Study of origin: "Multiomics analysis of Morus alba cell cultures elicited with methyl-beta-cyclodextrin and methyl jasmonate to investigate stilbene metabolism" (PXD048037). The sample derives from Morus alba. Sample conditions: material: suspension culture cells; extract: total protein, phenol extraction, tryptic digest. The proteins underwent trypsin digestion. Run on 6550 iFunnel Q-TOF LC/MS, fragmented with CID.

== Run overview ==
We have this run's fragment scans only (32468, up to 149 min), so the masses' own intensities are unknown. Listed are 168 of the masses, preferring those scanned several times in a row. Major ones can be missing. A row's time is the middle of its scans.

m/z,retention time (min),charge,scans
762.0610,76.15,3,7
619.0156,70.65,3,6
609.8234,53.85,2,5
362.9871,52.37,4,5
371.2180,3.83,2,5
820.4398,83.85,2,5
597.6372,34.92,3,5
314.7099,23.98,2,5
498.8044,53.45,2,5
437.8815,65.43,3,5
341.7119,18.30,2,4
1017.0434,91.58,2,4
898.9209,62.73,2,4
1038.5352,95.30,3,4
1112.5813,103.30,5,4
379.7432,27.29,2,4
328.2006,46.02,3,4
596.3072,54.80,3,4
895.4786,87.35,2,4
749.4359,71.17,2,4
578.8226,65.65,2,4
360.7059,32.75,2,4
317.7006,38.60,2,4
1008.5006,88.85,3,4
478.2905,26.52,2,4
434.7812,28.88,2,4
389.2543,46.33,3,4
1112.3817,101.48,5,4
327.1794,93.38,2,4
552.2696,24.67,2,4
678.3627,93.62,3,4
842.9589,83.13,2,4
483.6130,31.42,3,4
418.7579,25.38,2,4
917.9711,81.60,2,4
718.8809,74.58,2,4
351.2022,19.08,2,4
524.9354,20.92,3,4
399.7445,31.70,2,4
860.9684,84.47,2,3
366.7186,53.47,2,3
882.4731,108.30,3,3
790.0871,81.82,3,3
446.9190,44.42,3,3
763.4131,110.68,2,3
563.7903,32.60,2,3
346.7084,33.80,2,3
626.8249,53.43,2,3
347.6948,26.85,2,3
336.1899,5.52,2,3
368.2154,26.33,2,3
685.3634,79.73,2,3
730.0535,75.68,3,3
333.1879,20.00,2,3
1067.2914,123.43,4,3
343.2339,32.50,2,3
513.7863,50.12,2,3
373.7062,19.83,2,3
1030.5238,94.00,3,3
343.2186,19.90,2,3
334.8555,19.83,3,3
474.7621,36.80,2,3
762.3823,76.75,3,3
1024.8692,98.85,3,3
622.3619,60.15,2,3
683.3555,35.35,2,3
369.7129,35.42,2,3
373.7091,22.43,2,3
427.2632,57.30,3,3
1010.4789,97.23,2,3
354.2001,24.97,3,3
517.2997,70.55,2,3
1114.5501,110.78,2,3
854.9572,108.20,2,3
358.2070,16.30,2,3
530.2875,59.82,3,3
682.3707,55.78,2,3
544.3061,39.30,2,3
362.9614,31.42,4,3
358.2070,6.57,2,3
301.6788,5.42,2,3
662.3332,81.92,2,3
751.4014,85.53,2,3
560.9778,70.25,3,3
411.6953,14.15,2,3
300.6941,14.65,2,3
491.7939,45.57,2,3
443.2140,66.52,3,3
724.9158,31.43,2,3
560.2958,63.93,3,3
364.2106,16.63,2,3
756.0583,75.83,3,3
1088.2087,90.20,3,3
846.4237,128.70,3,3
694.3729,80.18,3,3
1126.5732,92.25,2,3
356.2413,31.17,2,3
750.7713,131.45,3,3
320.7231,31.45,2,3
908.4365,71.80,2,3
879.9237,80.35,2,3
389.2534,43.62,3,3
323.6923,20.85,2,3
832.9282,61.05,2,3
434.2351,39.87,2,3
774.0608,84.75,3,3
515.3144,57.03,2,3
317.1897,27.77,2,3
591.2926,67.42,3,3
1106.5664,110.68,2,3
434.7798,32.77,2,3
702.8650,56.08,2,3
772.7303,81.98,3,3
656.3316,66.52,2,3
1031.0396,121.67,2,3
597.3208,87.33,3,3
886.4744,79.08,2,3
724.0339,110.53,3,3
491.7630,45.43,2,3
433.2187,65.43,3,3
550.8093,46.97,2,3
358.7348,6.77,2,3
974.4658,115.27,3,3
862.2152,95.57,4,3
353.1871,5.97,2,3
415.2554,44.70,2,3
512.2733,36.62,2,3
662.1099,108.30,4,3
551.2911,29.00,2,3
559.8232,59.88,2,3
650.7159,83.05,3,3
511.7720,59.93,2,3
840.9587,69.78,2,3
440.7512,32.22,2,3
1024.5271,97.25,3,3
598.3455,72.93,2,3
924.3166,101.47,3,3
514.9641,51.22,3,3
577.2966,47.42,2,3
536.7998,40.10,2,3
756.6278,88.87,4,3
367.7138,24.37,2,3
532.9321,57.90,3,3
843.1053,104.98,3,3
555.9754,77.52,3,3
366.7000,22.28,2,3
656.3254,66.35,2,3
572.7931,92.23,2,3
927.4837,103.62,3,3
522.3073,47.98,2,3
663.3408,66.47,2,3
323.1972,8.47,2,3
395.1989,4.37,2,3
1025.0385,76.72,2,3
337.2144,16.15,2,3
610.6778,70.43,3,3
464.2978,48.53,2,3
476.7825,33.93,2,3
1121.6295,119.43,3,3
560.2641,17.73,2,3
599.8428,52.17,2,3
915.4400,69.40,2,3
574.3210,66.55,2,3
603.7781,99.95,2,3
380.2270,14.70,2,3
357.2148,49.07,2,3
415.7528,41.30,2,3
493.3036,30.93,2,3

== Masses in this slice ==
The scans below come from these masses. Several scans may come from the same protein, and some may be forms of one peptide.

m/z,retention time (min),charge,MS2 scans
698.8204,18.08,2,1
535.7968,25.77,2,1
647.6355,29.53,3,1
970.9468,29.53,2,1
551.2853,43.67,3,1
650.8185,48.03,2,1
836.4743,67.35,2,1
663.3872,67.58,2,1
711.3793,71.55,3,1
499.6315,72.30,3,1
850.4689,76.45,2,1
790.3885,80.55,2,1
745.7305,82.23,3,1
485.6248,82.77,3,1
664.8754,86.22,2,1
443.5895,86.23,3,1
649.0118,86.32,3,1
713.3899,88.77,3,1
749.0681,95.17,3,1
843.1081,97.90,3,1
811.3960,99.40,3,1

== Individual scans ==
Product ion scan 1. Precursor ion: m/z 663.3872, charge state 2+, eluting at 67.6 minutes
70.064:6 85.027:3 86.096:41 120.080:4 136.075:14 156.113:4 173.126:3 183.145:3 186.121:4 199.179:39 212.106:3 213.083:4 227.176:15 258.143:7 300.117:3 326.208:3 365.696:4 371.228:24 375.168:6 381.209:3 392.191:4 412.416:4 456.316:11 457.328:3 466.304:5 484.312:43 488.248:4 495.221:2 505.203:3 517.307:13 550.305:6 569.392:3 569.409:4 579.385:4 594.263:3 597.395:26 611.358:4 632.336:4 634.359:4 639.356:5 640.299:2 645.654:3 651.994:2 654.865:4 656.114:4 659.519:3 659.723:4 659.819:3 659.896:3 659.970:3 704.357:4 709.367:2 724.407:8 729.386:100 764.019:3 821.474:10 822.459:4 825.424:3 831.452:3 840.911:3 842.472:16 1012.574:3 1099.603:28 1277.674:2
Candidates, best first: {"LISGLIPDAGTIR": "90%"}
Source protein: Late embryogenesis abundant protein Lea14-A (L484_020339, W9RF40, Morus notabilis)
Ions assigned:
70.064 → immonium P
86.096 → immonium L/I
199.179 → a2+
227.176 → b2+
258.143 → internal ISG
371.228 → b4+
456.316 → a5+
466.304 → b5-H2O+
484.312 → b5+
517.307 → y5+
550.305 → y11++
579.385 → b6-H2O+
597.395 → b6+
632.336 → y6+
729.386 → y7+
842.472 → y8+
1012.574 → y10+
1099.603 → y11+

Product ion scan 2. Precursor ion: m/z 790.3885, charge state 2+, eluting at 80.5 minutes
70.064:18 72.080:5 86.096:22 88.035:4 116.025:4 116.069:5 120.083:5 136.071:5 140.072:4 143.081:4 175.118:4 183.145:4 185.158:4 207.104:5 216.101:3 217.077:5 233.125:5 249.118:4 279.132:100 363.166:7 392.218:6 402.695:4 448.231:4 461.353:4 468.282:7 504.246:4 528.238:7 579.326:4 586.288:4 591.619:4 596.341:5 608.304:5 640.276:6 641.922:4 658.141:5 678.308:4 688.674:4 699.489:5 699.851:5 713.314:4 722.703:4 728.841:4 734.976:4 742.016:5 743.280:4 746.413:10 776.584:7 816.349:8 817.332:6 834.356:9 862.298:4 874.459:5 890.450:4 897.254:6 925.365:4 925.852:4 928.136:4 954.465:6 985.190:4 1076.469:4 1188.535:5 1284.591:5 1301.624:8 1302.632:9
Candidates, best first: {"NTFDDIQPGSIIPY": "65%", "something unlisted": "35%"}
Source protein: Late embryogenesis abundant protein Lea14-A (L484_020339, W9RF40, Morus notabilis), if the peptide is right
Ions assigned:
70.064 → immonium P
86.096 → immonium L/I
120.083 → immonium F
216.101 → b2+
279.132 → y2+
363.166 → b3+
392.218 → y3+
468.282 → internal PGSII
746.413 → y7+
816.349 → b7-H2O+
817.332 → b7-NH3+
834.356 → b7+
874.459 → y8+
1188.535 → b11+
1284.591 → b12-NH3+
1301.624 → b12+
1302.632 → b12+ M+1

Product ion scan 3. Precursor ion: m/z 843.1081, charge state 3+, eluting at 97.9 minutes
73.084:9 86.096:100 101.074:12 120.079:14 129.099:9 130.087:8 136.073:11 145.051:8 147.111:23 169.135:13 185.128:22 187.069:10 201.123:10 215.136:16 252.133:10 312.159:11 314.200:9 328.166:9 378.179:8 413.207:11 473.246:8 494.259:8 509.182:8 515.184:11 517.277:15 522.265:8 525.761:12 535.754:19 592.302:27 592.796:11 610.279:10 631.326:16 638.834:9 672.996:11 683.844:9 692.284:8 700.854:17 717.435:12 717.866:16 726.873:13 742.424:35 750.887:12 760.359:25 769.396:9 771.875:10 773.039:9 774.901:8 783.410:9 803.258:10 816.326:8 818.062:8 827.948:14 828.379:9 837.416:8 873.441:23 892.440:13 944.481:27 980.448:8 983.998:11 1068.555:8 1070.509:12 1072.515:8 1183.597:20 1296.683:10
Candidates, best first: {"IAEFHTELELLSSIALENPC(cam)IK": "99%"}
Source protein: 26S proteasome non-ATPase regulatory subunit RPN12A (L484_007834, W9RWK4, Morus notabilis)
Ions assigned:
86.096 → immonium L/I
120.079 → immonium F
130.087 → y1-NH3+
147.111 → y1+
185.128 → b2+
201.123 → internal LS
517.277 → y4+
535.754 → b9++
592.302 → b10++
631.326 → y5+
726.873 → b13-H2O++
760.359 → y6+
783.410 → b14-H2O++
827.948 → b15++
828.379 → b7+
837.416 → prec-NH3+++
873.441 → y7+
944.481 → y8+
1070.509 → b9+
1183.597 → b10+
1296.683 → b11+

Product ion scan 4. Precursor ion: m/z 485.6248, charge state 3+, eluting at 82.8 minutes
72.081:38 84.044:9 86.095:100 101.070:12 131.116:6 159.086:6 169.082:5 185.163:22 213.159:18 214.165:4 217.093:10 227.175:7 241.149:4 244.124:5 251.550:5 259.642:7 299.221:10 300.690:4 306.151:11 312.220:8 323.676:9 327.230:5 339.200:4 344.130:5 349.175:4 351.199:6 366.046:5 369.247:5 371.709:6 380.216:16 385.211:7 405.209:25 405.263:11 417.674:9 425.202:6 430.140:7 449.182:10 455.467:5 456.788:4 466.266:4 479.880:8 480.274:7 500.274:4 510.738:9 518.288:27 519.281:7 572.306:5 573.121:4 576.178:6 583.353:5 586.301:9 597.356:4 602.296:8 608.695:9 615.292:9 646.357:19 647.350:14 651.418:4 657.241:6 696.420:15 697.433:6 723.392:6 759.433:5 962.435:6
Candidates, best first: {"VLVLDGVIQLTER": "99%"}
Source protein: spermidine synthase (L484_027798, W9S1V8, Morus notabilis)
Ions assigned:
72.081 → immonium V
84.044 → immonium E-H2O
86.095 → immonium L/I
101.070 → immonium Q
185.163 → a2+
213.159 → b2+
214.165 → b2+ M+1
312.220 → b3+
323.676 → y5++
371.709 → y6-NH3++
380.216 → y6++
405.209 → y3+
500.274 → y4-H2O+
518.288 → y4+
572.306 → y10++
597.356 → b6+
646.357 → y5+
696.420 → b7+
759.433 → y6+

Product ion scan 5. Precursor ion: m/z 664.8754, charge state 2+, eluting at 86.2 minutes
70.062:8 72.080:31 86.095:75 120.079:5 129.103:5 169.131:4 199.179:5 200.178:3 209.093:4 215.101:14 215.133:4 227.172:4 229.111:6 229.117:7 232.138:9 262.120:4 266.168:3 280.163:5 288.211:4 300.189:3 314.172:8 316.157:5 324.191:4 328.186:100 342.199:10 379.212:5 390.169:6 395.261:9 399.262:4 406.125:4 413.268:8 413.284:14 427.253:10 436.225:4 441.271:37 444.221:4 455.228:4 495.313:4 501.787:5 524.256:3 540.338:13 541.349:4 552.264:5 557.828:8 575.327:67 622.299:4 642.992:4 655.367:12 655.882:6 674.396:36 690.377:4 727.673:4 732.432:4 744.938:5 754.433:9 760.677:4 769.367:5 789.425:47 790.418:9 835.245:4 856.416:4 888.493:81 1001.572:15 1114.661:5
Candidates, best first: {"VDLIVDVPVFGR": "90%"}
Source protein: Late embryogenesis abundant protein Lea14-A (L484_020339, W9RF40, Morus notabilis)
Ions assigned:
72.080 → immonium V
86.095 → immonium L/I
120.079 → immonium F
215.101 → b2+
229.117 → internal DL
232.138 → y2+
300.189 → a3+
314.172 → internal VDV
328.186 → b3+
342.199 → internal DLI
379.212 → y3+
427.253 → internal IVDV
441.271 → b4+
540.338 → b5+
557.828 → y10++
575.327 → y5+
655.367 → b6+
655.882 → prec-H2O++
674.396 → y6+
754.433 → b7+
789.425 → y7+
888.493 → y8+
1001.572 → y9+
1114.661 → y10+

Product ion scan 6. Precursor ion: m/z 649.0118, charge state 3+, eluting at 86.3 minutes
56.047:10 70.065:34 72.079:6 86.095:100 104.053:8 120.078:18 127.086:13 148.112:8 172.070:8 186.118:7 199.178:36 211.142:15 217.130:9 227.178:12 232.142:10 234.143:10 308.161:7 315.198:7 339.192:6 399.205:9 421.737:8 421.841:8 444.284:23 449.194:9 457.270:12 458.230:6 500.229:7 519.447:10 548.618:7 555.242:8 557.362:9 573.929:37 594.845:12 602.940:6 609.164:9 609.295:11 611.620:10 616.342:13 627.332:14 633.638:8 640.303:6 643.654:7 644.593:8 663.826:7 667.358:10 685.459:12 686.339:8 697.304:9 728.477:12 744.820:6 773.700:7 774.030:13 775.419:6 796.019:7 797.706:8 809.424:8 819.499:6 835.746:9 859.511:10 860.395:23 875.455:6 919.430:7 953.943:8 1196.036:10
Candidates, best first: {"GNINVDTPFGAMK(carb)LPISK": "35%", "something unlisted": "65%"}
Source protein: Late embryogenesis abundant protein Lea14-A (L484_020339, W9RF40, Morus notabilis), if the peptide is right
Ions assigned:
70.065 → immonium P
72.079 → immonium V
86.095 → immonium L/I
104.053 → immonium M
120.078 → immonium F
172.070 → b2+
234.143 → y2+
399.205 → b4+
421.737 → y7-NH3++
444.284 → y4+
457.270 → y8-NH3++
557.362 → y5+
616.342 → y11++
697.304 → b7-NH3+
728.477 → y6+
859.511 → y7+

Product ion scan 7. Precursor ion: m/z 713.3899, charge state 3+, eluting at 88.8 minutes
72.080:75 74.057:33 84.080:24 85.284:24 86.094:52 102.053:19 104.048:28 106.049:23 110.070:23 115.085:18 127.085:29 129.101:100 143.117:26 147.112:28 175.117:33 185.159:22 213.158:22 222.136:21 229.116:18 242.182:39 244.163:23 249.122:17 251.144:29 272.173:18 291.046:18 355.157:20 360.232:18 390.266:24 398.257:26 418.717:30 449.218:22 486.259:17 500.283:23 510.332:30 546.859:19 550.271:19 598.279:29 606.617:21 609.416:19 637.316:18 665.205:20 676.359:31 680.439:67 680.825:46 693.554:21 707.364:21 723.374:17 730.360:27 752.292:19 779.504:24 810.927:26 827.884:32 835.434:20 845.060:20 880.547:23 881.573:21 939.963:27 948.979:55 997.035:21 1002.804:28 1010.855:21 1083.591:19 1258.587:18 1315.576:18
Candidates, best first: {"IKFETFSFEETVAVLHLK": "90%"}
Source protein: Late embryogenesis abundant protein Lea14-A (L484_020339, W9RF40, Morus notabilis)
Ions assigned:
72.080 → immonium V
84.080 → immonium K-NH3
86.094 → immonium L/I
102.053 → immonium E
110.070 → immonium H
129.101 → y1-H2O+
147.112 → y1+
242.182 → b2+
251.144 → b4-NH3++
390.266 → y7++
418.717 → b7-NH3++
500.283 → b4-H2O+
510.332 → y4+
609.416 → y5+
680.439 → y6+
707.364 → prec-H2O+++
779.504 → y7+
810.927 → y14++
835.434 → b7-H2O+
880.547 → y8+
939.963 → b16++
948.979 → y16++
1258.587 → b10+

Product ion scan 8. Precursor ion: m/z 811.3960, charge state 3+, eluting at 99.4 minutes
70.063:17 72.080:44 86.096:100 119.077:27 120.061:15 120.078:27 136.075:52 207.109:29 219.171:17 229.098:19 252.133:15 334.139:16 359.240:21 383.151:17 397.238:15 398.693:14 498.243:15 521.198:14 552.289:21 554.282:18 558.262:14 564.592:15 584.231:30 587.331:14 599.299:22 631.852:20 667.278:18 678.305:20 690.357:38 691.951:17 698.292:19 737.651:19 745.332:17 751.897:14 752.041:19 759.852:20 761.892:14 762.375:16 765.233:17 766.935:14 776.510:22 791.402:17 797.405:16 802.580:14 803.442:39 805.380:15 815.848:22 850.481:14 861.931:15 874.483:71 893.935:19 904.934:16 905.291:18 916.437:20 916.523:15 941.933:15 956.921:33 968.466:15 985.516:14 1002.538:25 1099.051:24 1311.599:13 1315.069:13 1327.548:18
Candidates, best first: {"FSYGEPMTVESTTQALCDLALR": "90%"}
Source protein: Proteasome subunit alpha type (L484_024735, W9RD00, Morus notabilis)
Ions assigned:
70.063 → immonium P
72.080 → immonium V
86.096 → immonium L/I
120.078 → immonium F
136.075 → immonium Y
359.240 → y3+
552.289 → y10++
558.262 → internal PMTVE
584.231 → b5+
690.357 → y6+
803.442 → y7+
805.380 → prec-H2O+++
874.483 → y8+
916.437 → y17-NH3++
985.516 → y9-NH3+
1002.538 → y9+

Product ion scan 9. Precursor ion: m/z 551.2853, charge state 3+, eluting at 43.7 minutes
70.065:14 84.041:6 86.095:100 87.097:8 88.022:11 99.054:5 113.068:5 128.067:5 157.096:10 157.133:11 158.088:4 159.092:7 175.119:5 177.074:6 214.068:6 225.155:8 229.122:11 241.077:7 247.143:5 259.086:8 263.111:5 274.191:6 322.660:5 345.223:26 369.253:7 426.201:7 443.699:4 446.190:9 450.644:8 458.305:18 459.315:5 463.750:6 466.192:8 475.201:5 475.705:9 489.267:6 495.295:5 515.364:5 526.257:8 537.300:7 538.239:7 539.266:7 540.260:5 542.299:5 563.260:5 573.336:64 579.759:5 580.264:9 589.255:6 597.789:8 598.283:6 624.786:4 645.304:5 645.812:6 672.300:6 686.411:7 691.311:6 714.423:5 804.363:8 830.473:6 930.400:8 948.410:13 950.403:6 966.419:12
Candidates, best first: unassigned

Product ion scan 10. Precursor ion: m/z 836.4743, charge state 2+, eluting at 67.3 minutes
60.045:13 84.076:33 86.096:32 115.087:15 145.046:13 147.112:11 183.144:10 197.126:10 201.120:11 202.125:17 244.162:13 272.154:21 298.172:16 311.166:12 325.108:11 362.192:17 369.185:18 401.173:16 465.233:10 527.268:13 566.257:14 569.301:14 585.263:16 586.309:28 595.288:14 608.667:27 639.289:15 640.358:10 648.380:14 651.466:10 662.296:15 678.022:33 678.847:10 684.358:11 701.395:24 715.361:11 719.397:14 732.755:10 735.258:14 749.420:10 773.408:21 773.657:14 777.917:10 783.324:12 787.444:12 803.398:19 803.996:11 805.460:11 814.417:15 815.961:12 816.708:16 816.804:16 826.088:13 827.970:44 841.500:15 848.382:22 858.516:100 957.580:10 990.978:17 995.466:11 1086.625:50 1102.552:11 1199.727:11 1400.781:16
Candidates, best first: {"TGISNIEVPITFRPK": "99%"}
Source protein: Late embryogenesis abundant protein Lea14-A (L484_020339, W9RF40, Morus notabilis)
Ions assigned:
60.045 → immonium S
86.096 → immonium L/I
147.112 → y1+
244.162 → y2+
272.154 → b3+
586.309 → b6+
648.380 → y5+
715.361 → b7+
814.417 → b8+
841.500 → y7-NH3+
858.516 → y7+
957.580 → y8+
1086.625 → y9+
1400.781 → y12+

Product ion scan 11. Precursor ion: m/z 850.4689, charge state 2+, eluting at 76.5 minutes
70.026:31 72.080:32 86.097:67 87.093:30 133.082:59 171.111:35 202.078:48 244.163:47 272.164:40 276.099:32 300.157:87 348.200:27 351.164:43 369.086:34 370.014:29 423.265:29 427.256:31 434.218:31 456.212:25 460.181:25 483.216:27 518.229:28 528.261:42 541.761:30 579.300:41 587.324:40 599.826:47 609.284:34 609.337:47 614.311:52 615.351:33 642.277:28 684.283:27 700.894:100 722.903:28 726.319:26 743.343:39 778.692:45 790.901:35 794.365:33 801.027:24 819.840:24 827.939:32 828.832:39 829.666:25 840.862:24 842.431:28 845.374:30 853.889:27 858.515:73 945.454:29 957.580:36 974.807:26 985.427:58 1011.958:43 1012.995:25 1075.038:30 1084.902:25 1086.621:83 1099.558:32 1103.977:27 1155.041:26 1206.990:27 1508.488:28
Candidates, best first: {"(fo)-TGISNIEVPITFRPK": "20%", "T(fo)GISNIEVPITFRPK": "10%", "something unlisted": "70%"}
Source protein: Late embryogenesis abundant protein Lea14-A (L484_020339, W9RF40, Morus notabilis), if the peptide is right
Ions assigned (best match):
72.080 → immonium V
86.097 → immonium L/I
244.163 → y2+
272.164 → a3+
300.157 → b3+
483.216 → b5-H2O+
614.311 → b6+
700.894 → y12++
726.319 → b7-NH3+
743.343 → b7+
842.431 → b8+
858.515 → y7+
957.580 → y8+
1086.621 → y9+

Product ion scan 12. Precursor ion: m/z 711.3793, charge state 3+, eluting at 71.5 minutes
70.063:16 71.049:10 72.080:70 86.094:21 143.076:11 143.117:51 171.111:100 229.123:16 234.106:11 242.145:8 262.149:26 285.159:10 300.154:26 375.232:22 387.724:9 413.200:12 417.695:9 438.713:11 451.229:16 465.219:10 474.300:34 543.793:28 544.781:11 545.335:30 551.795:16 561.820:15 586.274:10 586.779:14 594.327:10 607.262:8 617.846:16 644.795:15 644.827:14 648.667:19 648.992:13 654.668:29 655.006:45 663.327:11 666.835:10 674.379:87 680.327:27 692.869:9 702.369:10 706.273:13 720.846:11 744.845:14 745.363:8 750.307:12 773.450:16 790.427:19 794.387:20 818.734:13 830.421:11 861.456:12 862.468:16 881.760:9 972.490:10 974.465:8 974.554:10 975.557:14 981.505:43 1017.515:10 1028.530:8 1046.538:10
Candidates, best first: {"VAPTYHLYTPSEVEAVISR": "90%"}
Source protein: Proteasome subunit alpha type (L484_024735, W9RD00, Morus notabilis)
Ions assigned:
70.063 → immonium P
72.080 → immonium V
86.094 → immonium L/I
143.117 → a2+
171.111 → b2+
262.149 → y2+
300.154 → internal VEA
375.232 → y3+
413.200 → internal PSEV
474.300 → y4+
543.793 → y10++
545.335 → y5+
594.327 → y11++
654.668 → y17+++
655.006 → y17+++ M+1
666.835 → y12-H2O++
674.379 → y6+
680.327 → b12++
720.846 → b13-H2O++
773.450 → y7+
794.387 → b14++
972.490 → y9-NH3+
981.505 → y17++
1028.530 → b9-H2O+
1046.538 → b9+

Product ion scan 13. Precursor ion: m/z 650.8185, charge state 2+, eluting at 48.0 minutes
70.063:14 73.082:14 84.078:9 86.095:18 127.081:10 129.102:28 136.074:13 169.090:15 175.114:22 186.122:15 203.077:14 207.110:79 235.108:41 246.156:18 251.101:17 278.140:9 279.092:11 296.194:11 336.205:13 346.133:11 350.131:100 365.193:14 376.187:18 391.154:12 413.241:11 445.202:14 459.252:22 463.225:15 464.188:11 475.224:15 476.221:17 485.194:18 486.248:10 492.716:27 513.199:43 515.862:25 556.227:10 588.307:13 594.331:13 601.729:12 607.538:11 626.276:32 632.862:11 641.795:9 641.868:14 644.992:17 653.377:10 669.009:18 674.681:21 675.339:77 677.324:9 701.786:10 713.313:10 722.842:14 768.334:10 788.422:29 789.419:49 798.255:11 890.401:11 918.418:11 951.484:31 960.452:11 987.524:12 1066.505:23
Candidates, best first: {"AYDYLSINDAR": "90%"}
Source protein: 26S proteasome non-ATPase regulatory subunit RPN12A (L484_007834, W9RWK4, Morus notabilis)
Ions assigned:
86.095 → immonium L/I
136.074 → immonium Y
207.110 → a2+
235.108 → b2+
246.156 → y2+
350.131 → b3+
475.224 → y4+
513.199 → b4+
588.307 → y5+
626.276 → b5+
641.795 → prec-H2O++
675.339 → y6+
713.313 → b6+
788.422 → y7+
951.484 → y8+
1066.505 → y9+

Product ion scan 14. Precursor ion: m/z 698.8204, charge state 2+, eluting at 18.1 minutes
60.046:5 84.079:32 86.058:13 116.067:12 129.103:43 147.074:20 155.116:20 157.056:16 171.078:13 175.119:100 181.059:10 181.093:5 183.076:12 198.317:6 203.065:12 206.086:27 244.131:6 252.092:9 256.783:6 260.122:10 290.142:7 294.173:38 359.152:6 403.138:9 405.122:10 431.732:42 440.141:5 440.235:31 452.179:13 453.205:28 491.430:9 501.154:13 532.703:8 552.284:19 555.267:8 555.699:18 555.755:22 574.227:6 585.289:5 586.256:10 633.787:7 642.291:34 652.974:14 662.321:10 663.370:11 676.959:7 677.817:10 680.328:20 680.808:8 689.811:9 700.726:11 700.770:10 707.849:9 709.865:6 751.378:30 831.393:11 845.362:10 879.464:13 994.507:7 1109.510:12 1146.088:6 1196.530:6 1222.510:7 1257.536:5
Candidates, best first: {"(ac)-ASSDDKAQVYDR": "99%"}
Source protein: Late embryogenesis abundant protein Lea14-A (L484_020339, W9RF40, Morus notabilis)
Ions assigned:
84.079 → immonium K-NH3
86.058 → a1+
175.119 → y1+
183.076 → b2-H2O+
203.065 → internal SD
260.122 → a3+
290.142 → y2+
359.152 → b7++
403.138 → b4+
405.122 → internal SSDD
431.732 → y7-NH3++
440.235 → y7++
453.205 → y3+
552.284 → y4+
555.267 → y9++
633.787 → y11-NH3++
642.291 → y11++
662.321 → y5-H2O+
680.328 → y5+
689.811 → prec-H2O++
751.378 → y6+
845.362 → b8+
879.464 → y7+
994.507 → y8+
1109.510 → y9+
1196.530 → y10+
1222.510 → b11+

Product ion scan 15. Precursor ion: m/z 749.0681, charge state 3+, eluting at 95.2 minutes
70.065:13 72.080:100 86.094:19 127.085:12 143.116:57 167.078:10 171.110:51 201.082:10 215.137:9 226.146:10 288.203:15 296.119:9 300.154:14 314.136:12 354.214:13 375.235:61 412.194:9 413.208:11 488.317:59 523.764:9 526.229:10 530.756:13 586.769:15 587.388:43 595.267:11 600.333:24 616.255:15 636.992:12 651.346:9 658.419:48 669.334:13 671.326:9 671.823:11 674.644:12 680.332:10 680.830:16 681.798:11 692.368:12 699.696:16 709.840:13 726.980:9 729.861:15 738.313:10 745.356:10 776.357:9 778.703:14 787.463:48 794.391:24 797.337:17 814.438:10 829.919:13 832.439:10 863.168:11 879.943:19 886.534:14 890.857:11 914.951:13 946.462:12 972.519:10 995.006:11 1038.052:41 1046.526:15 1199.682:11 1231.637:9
Compared with scan 12, the neutral mass is about 113.07 Da heavier. The peaks in common include scan 12's b2+, b9+, b12++ and b14++. Moved by the same mass, divided by the ion's charge: that scan's y6+ to 787.463 (y7+ here), y7+ to 886.534 (y8+ here), y10++ to 600.333 (y11++ here), y17++ to 1038.052 (y18++ here), y17+++ to 692.368 (y18+++ here).
Candidates, best first: {"VAPTYHLYTPSEVEAVISRL": "99%"}
Source protein: Proteasome subunit alpha type (L484_024735, W9RD00, Morus notabilis)
Ions assigned:
70.065 → immonium P
72.080 → immonium V
86.094 → immonium L/I
143.116 → a2+
171.110 → b2+
288.203 → y2+
300.154 → internal VEA
314.136 → internal PSE
375.235 → y3+
488.317 → y4+
523.764 → b9++
587.388 → y5+
600.333 → y11++
658.419 → y6+
669.334 → b6+
671.326 → b12-H2O++
671.823 → b12-H2O++ M+1
680.332 → b12++
680.830 → b12++ M+1
692.368 → y18+++
729.861 → b13++
787.463 → y7+
794.391 → b14++
829.919 → b15++
886.534 → y8+
1038.052 → y18++
1046.526 → b9+
1199.682 → y11+

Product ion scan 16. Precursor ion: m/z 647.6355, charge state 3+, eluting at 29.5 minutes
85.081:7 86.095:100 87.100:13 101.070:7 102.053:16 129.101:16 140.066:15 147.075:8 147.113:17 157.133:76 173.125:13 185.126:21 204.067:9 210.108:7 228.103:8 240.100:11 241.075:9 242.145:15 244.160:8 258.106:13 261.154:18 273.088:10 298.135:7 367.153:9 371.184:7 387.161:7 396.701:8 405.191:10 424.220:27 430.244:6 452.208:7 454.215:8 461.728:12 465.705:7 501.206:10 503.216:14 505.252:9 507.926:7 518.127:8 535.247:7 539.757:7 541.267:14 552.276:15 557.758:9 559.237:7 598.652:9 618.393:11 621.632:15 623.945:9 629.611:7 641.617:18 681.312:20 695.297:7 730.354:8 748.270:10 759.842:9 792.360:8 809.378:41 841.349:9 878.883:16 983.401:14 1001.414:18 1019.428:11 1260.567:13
Candidates, best first: {"AIGSGSEGADSSLQEQYNK": "99%"}
Source protein: Proteasome subunit alpha type (L484_024735, W9RD00, Morus notabilis)
Ions assigned:
86.095 → immonium L/I
87.100 → immonium L/I M+1
101.070 → immonium Q
102.053 → immonium E
129.101 → y1-H2O+
147.113 → y1+
157.133 → a2+
185.126 → b2+
258.106 → internal QE
261.154 → y2+
405.191 → y6++
424.220 → y3+
461.728 → y7++
505.252 → y8++
535.247 → y4-NH3+
539.757 → y9-H2O++
552.276 → y4+
641.617 → prec-H2O+++
681.312 → y5+
792.360 → y6-NH3+
809.378 → y6+
878.883 → y17++
1001.414 → b12-H2O+
1019.428 → b12+
1260.567 → b14+

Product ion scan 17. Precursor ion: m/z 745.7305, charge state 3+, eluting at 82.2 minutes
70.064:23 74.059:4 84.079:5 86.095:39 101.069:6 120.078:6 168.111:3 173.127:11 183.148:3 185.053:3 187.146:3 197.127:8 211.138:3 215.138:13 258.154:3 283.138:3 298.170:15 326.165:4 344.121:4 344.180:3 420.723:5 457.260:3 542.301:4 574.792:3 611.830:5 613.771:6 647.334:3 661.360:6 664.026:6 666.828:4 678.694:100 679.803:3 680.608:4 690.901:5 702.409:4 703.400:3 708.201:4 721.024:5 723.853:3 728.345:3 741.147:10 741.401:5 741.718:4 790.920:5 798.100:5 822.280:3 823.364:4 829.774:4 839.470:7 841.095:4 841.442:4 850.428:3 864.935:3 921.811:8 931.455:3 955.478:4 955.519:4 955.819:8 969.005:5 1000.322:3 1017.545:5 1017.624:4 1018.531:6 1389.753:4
Candidates, best first: {"SLPPLFEETPNAVHELTIAR with an M+1 precursor": "55%", "something unlisted": "45%"}
Source protein: 26S proteasome non-ATPase regulatory subunit RPN12A (L484_007834, W9RWK4, Morus notabilis), if the peptide is right
Ions assigned:
70.064 → immonium P
74.059 → immonium T
86.095 → immonium L/I
120.078 → immonium F
173.127 → a2+
283.138 → internal PNA
298.170 → b3+
344.180 → internal ELT
457.260 → internal ELTI
661.360 → y12++
678.694 → y18+++
702.409 → y6+
839.470 → y7+
969.005 → y17++

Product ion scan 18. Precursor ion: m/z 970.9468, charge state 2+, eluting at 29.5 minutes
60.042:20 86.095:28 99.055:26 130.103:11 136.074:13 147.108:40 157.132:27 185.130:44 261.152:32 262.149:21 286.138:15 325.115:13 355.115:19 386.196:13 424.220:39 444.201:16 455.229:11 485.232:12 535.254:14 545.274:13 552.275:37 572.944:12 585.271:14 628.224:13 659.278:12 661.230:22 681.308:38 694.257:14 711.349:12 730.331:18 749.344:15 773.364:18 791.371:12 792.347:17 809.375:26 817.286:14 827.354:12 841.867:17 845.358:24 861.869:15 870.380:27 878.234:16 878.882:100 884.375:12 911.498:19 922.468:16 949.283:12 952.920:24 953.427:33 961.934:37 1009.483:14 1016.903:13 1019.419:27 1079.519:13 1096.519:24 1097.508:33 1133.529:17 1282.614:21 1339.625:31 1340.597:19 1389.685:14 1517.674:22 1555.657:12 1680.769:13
Same neutral mass as scan 16, in a different charge state and at about the same time. Shared peaks include that scan's b2+, b12+, y2+, y3+, y4+, y5+, y6+ and y17++.
Candidates, best first: {"AIGSGSEGADSSLQEQYNK": "99%"}
Source protein: Proteasome subunit alpha type (L484_024735, W9RD00, Morus notabilis)
Ions assigned:
86.095 → immonium L/I
136.074 → immonium Y
157.132 → a2+
185.130 → b2+
261.152 → y2+
386.196 → b5+
424.220 → y3+
455.229 → b6-H2O+
535.254 → y4-NH3+
552.275 → y4+
681.308 → y5+
730.331 → b9+
791.371 → y6-H2O+
792.347 → y6-NH3+
809.375 → y6+
827.354 → b10-H2O+
841.867 → y16-NH3++
845.358 → b10+
870.380 → y17-NH3++
878.882 → y17++
922.468 → y7+
961.934 → prec-H2O++
1009.483 → y8+
1019.419 → b12+
1079.519 → y9-NH3+
1096.519 → y9+
1282.614 → y11+
1339.625 → y12+
1517.674 → b16+
1555.657 → y14+

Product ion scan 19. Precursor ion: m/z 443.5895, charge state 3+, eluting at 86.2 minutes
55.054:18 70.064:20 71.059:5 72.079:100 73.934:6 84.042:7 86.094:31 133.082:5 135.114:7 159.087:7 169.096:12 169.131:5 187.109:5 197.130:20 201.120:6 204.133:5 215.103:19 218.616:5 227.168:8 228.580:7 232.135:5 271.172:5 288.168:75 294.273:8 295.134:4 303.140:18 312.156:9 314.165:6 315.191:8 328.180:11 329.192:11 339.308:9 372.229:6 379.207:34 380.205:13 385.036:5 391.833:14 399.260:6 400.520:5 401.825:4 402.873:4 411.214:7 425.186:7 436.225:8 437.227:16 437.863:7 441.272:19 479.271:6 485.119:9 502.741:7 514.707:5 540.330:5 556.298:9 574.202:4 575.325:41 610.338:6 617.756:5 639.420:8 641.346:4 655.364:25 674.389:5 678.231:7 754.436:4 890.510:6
The same neutral mass as scan 5, in a different charge state and at about the same time. Recurring here: scan 5's b3+, b4+, b5+, b6+, b7+, y3+, y5+ and y6+.
Candidates, best first: {"VDLIVDVPVFGR": "99%"}
Source protein: Late embryogenesis abundant protein Lea14-A (L484_020339, W9RF40, Morus notabilis)
Ions assigned:
70.064 → immonium P
72.079 → immonium V
86.094 → immonium L/I
187.109 → a2+
215.103 → b2+
288.168 → y5++
312.156 → internal DVP
328.180 → b3+
329.192 → y6-NH3++
379.207 → y3+
441.272 → b4+
540.330 → b5+
575.325 → y5+
655.364 → b6+
674.389 → y6+
754.436 → b7+

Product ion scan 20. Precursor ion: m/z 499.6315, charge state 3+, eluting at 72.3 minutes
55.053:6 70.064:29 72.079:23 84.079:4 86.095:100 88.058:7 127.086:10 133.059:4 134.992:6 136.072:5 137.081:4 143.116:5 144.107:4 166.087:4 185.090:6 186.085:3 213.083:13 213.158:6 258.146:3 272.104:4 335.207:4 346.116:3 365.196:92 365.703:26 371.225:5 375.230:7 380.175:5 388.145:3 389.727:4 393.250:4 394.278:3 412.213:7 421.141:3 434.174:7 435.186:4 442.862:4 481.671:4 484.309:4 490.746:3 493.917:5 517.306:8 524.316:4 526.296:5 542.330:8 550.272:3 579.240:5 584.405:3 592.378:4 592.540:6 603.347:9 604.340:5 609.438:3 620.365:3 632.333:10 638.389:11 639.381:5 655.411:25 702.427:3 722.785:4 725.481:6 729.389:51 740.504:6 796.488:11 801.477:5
Candidates, best first: {"K(carb)LISGLIPDAGTIR": "40%", "something unlisted": "60%"}
Source protein: Late embryogenesis abundant protein Lea14-A (L484_020339, W9RF40, Morus notabilis), if the peptide is right
Ions assigned:
70.064 → immonium P
86.095 → immonium L/I
258.146 → internal ISG
365.196 → y7++
371.225 → internal LISG
517.306 → y5+
524.316 → b5-H2O+
542.330 → b5+
632.333 → y6+
638.389 → b6-NH3+
655.411 → b6+
729.389 → y7+

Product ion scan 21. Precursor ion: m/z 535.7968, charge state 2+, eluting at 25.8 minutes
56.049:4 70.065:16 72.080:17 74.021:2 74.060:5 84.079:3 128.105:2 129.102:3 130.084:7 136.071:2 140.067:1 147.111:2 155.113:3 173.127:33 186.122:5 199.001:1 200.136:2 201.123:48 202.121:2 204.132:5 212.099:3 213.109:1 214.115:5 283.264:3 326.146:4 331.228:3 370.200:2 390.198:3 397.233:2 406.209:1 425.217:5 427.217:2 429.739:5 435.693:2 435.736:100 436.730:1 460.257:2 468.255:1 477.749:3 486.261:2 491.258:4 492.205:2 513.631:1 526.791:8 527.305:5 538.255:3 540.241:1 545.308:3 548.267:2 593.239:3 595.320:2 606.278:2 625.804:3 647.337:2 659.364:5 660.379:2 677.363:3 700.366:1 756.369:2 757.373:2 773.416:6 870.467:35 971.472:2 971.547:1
Candidates, best first: {"VTPNNVDIAK": "99%"}
Source protein: Proteasome subunit alpha type (L484_024735, W9RD00, Morus notabilis)
Ions assigned:
70.065 → immonium P
72.080 → immonium V
74.060 → immonium T
84.079 → immonium K-NH3
129.102 → y1-H2O+
130.084 → y1-NH3+
147.111 → y1+
173.127 → a2+
201.123 → b2+
326.146 → internal PNN
331.228 → y3+
427.217 → y8-NH3++
435.736 → y8++
477.749 → y9-NH3++
486.261 → y9++
526.791 → prec-H2O++
540.241 → internal PNNVD
659.364 → y6+
773.416 → y7+
870.467 → y8+

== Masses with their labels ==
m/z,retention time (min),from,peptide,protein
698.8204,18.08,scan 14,(ac)-ASSDDKAQVYDR,Late embryogenesis abundant protein Lea14-A (W9RF40)
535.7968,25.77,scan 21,VTPNNVDIAK,Proteasome subunit alpha type (W9RD00)
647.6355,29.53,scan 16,AIGSGSEGADSSLQEQYNK,Proteasome subunit alpha type (W9RD00)
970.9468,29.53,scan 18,AIGSGSEGADSSLQEQYNK,Proteasome subunit alpha type (W9RD00)
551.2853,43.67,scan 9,unlabelled,-
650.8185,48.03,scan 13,AYDYLSINDAR,26S proteasome non-ATPase regulatory subunit RPN12A (W9RWK4)
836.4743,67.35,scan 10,TGISNIEVPITFRPK,Late embryogenesis abundant protein Lea14-A (W9RF40)
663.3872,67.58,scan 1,LISGLIPDAGTIR,Late embryogenesis abundant protein Lea14-A (W9RF40)
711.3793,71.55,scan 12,VAPTYHLYTPSEVEAVISR,Proteasome subunit alpha type (W9RD00)
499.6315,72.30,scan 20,K(carb)LISGLIPDAGTIR (only a guess),"Late embryogenesis abundant protein Lea14-A (W9RF40), if the peptide is right"
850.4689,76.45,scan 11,(fo)-TGISNIEVPITFRPK (only a guess),"Late embryogenesis abundant protein Lea14-A (W9RF40), if the peptide is right"
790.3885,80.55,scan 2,NTFDDIQPGSIIPY (uncertain),"Late embryogenesis abundant protein Lea14-A (W9RF40), if the peptide is right"
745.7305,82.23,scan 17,SLPPLFEETPNAVHELTIAR with an M+1 precursor (uncertain),"26S proteasome non-ATPase regulatory subunit RPN12A (W9RWK4), if the peptide is right"
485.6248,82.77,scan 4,VLVLDGVIQLTER,spermidine synthase (W9S1V8)
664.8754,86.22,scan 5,VDLIVDVPVFGR,Late embryogenesis abundant protein Lea14-A (W9RF40)
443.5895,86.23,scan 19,VDLIVDVPVFGR,Late embryogenesis abundant protein Lea14-A (W9RF40)
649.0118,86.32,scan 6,GNINVDTPFGAMK(carb)LPISK (only a guess),"Late embryogenesis abundant protein Lea14-A (W9RF40), if the peptide is right"
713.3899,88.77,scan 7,IKFETFSFEETVAVLHLK,Late embryogenesis abundant protein Lea14-A (W9RF40)
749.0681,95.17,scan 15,VAPTYHLYTPSEVEAVISRL,Proteasome subunit alpha type (W9RD00)
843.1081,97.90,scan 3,IAEFHTELELLSSIALENPC(cam)IK,26S proteasome non-ATPase regulatory subunit RPN12A (W9RWK4)
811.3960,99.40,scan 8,FSYGEPMTVESTTQALCDLALR,Proteasome subunit alpha type (W9RD00)

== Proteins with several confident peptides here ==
- Scans 1, 5, 7, 10, 14 and 19: 5 peptides of Late embryogenesis abundant protein Lea14-A (L484_020339, W9RF40, Morus notabilis). These scans cover residues 2-13, 108-120, 157-168, 192-209 and 248-262 of its 367 residues. Scans 2, 6, 11 and 20 may belong here too.
- Scans 3 and 13: 2 peptides of 26S proteasome non-ATPase regulatory subunit RPN12A (L484_007834, W9RWK4, Morus notabilis). These scans cover residues 214-235 and 286-296 of its 359 residues. Scan 17 may belong here too.
- Scans 8, 12, 15, 16, 18 and 21: 5 peptides of Proteasome subunit alpha type (L484_024735, W9RD00, Morus notabilis). These scans cover residues 111-132, 177-195 and 218-247 of its 247 residues.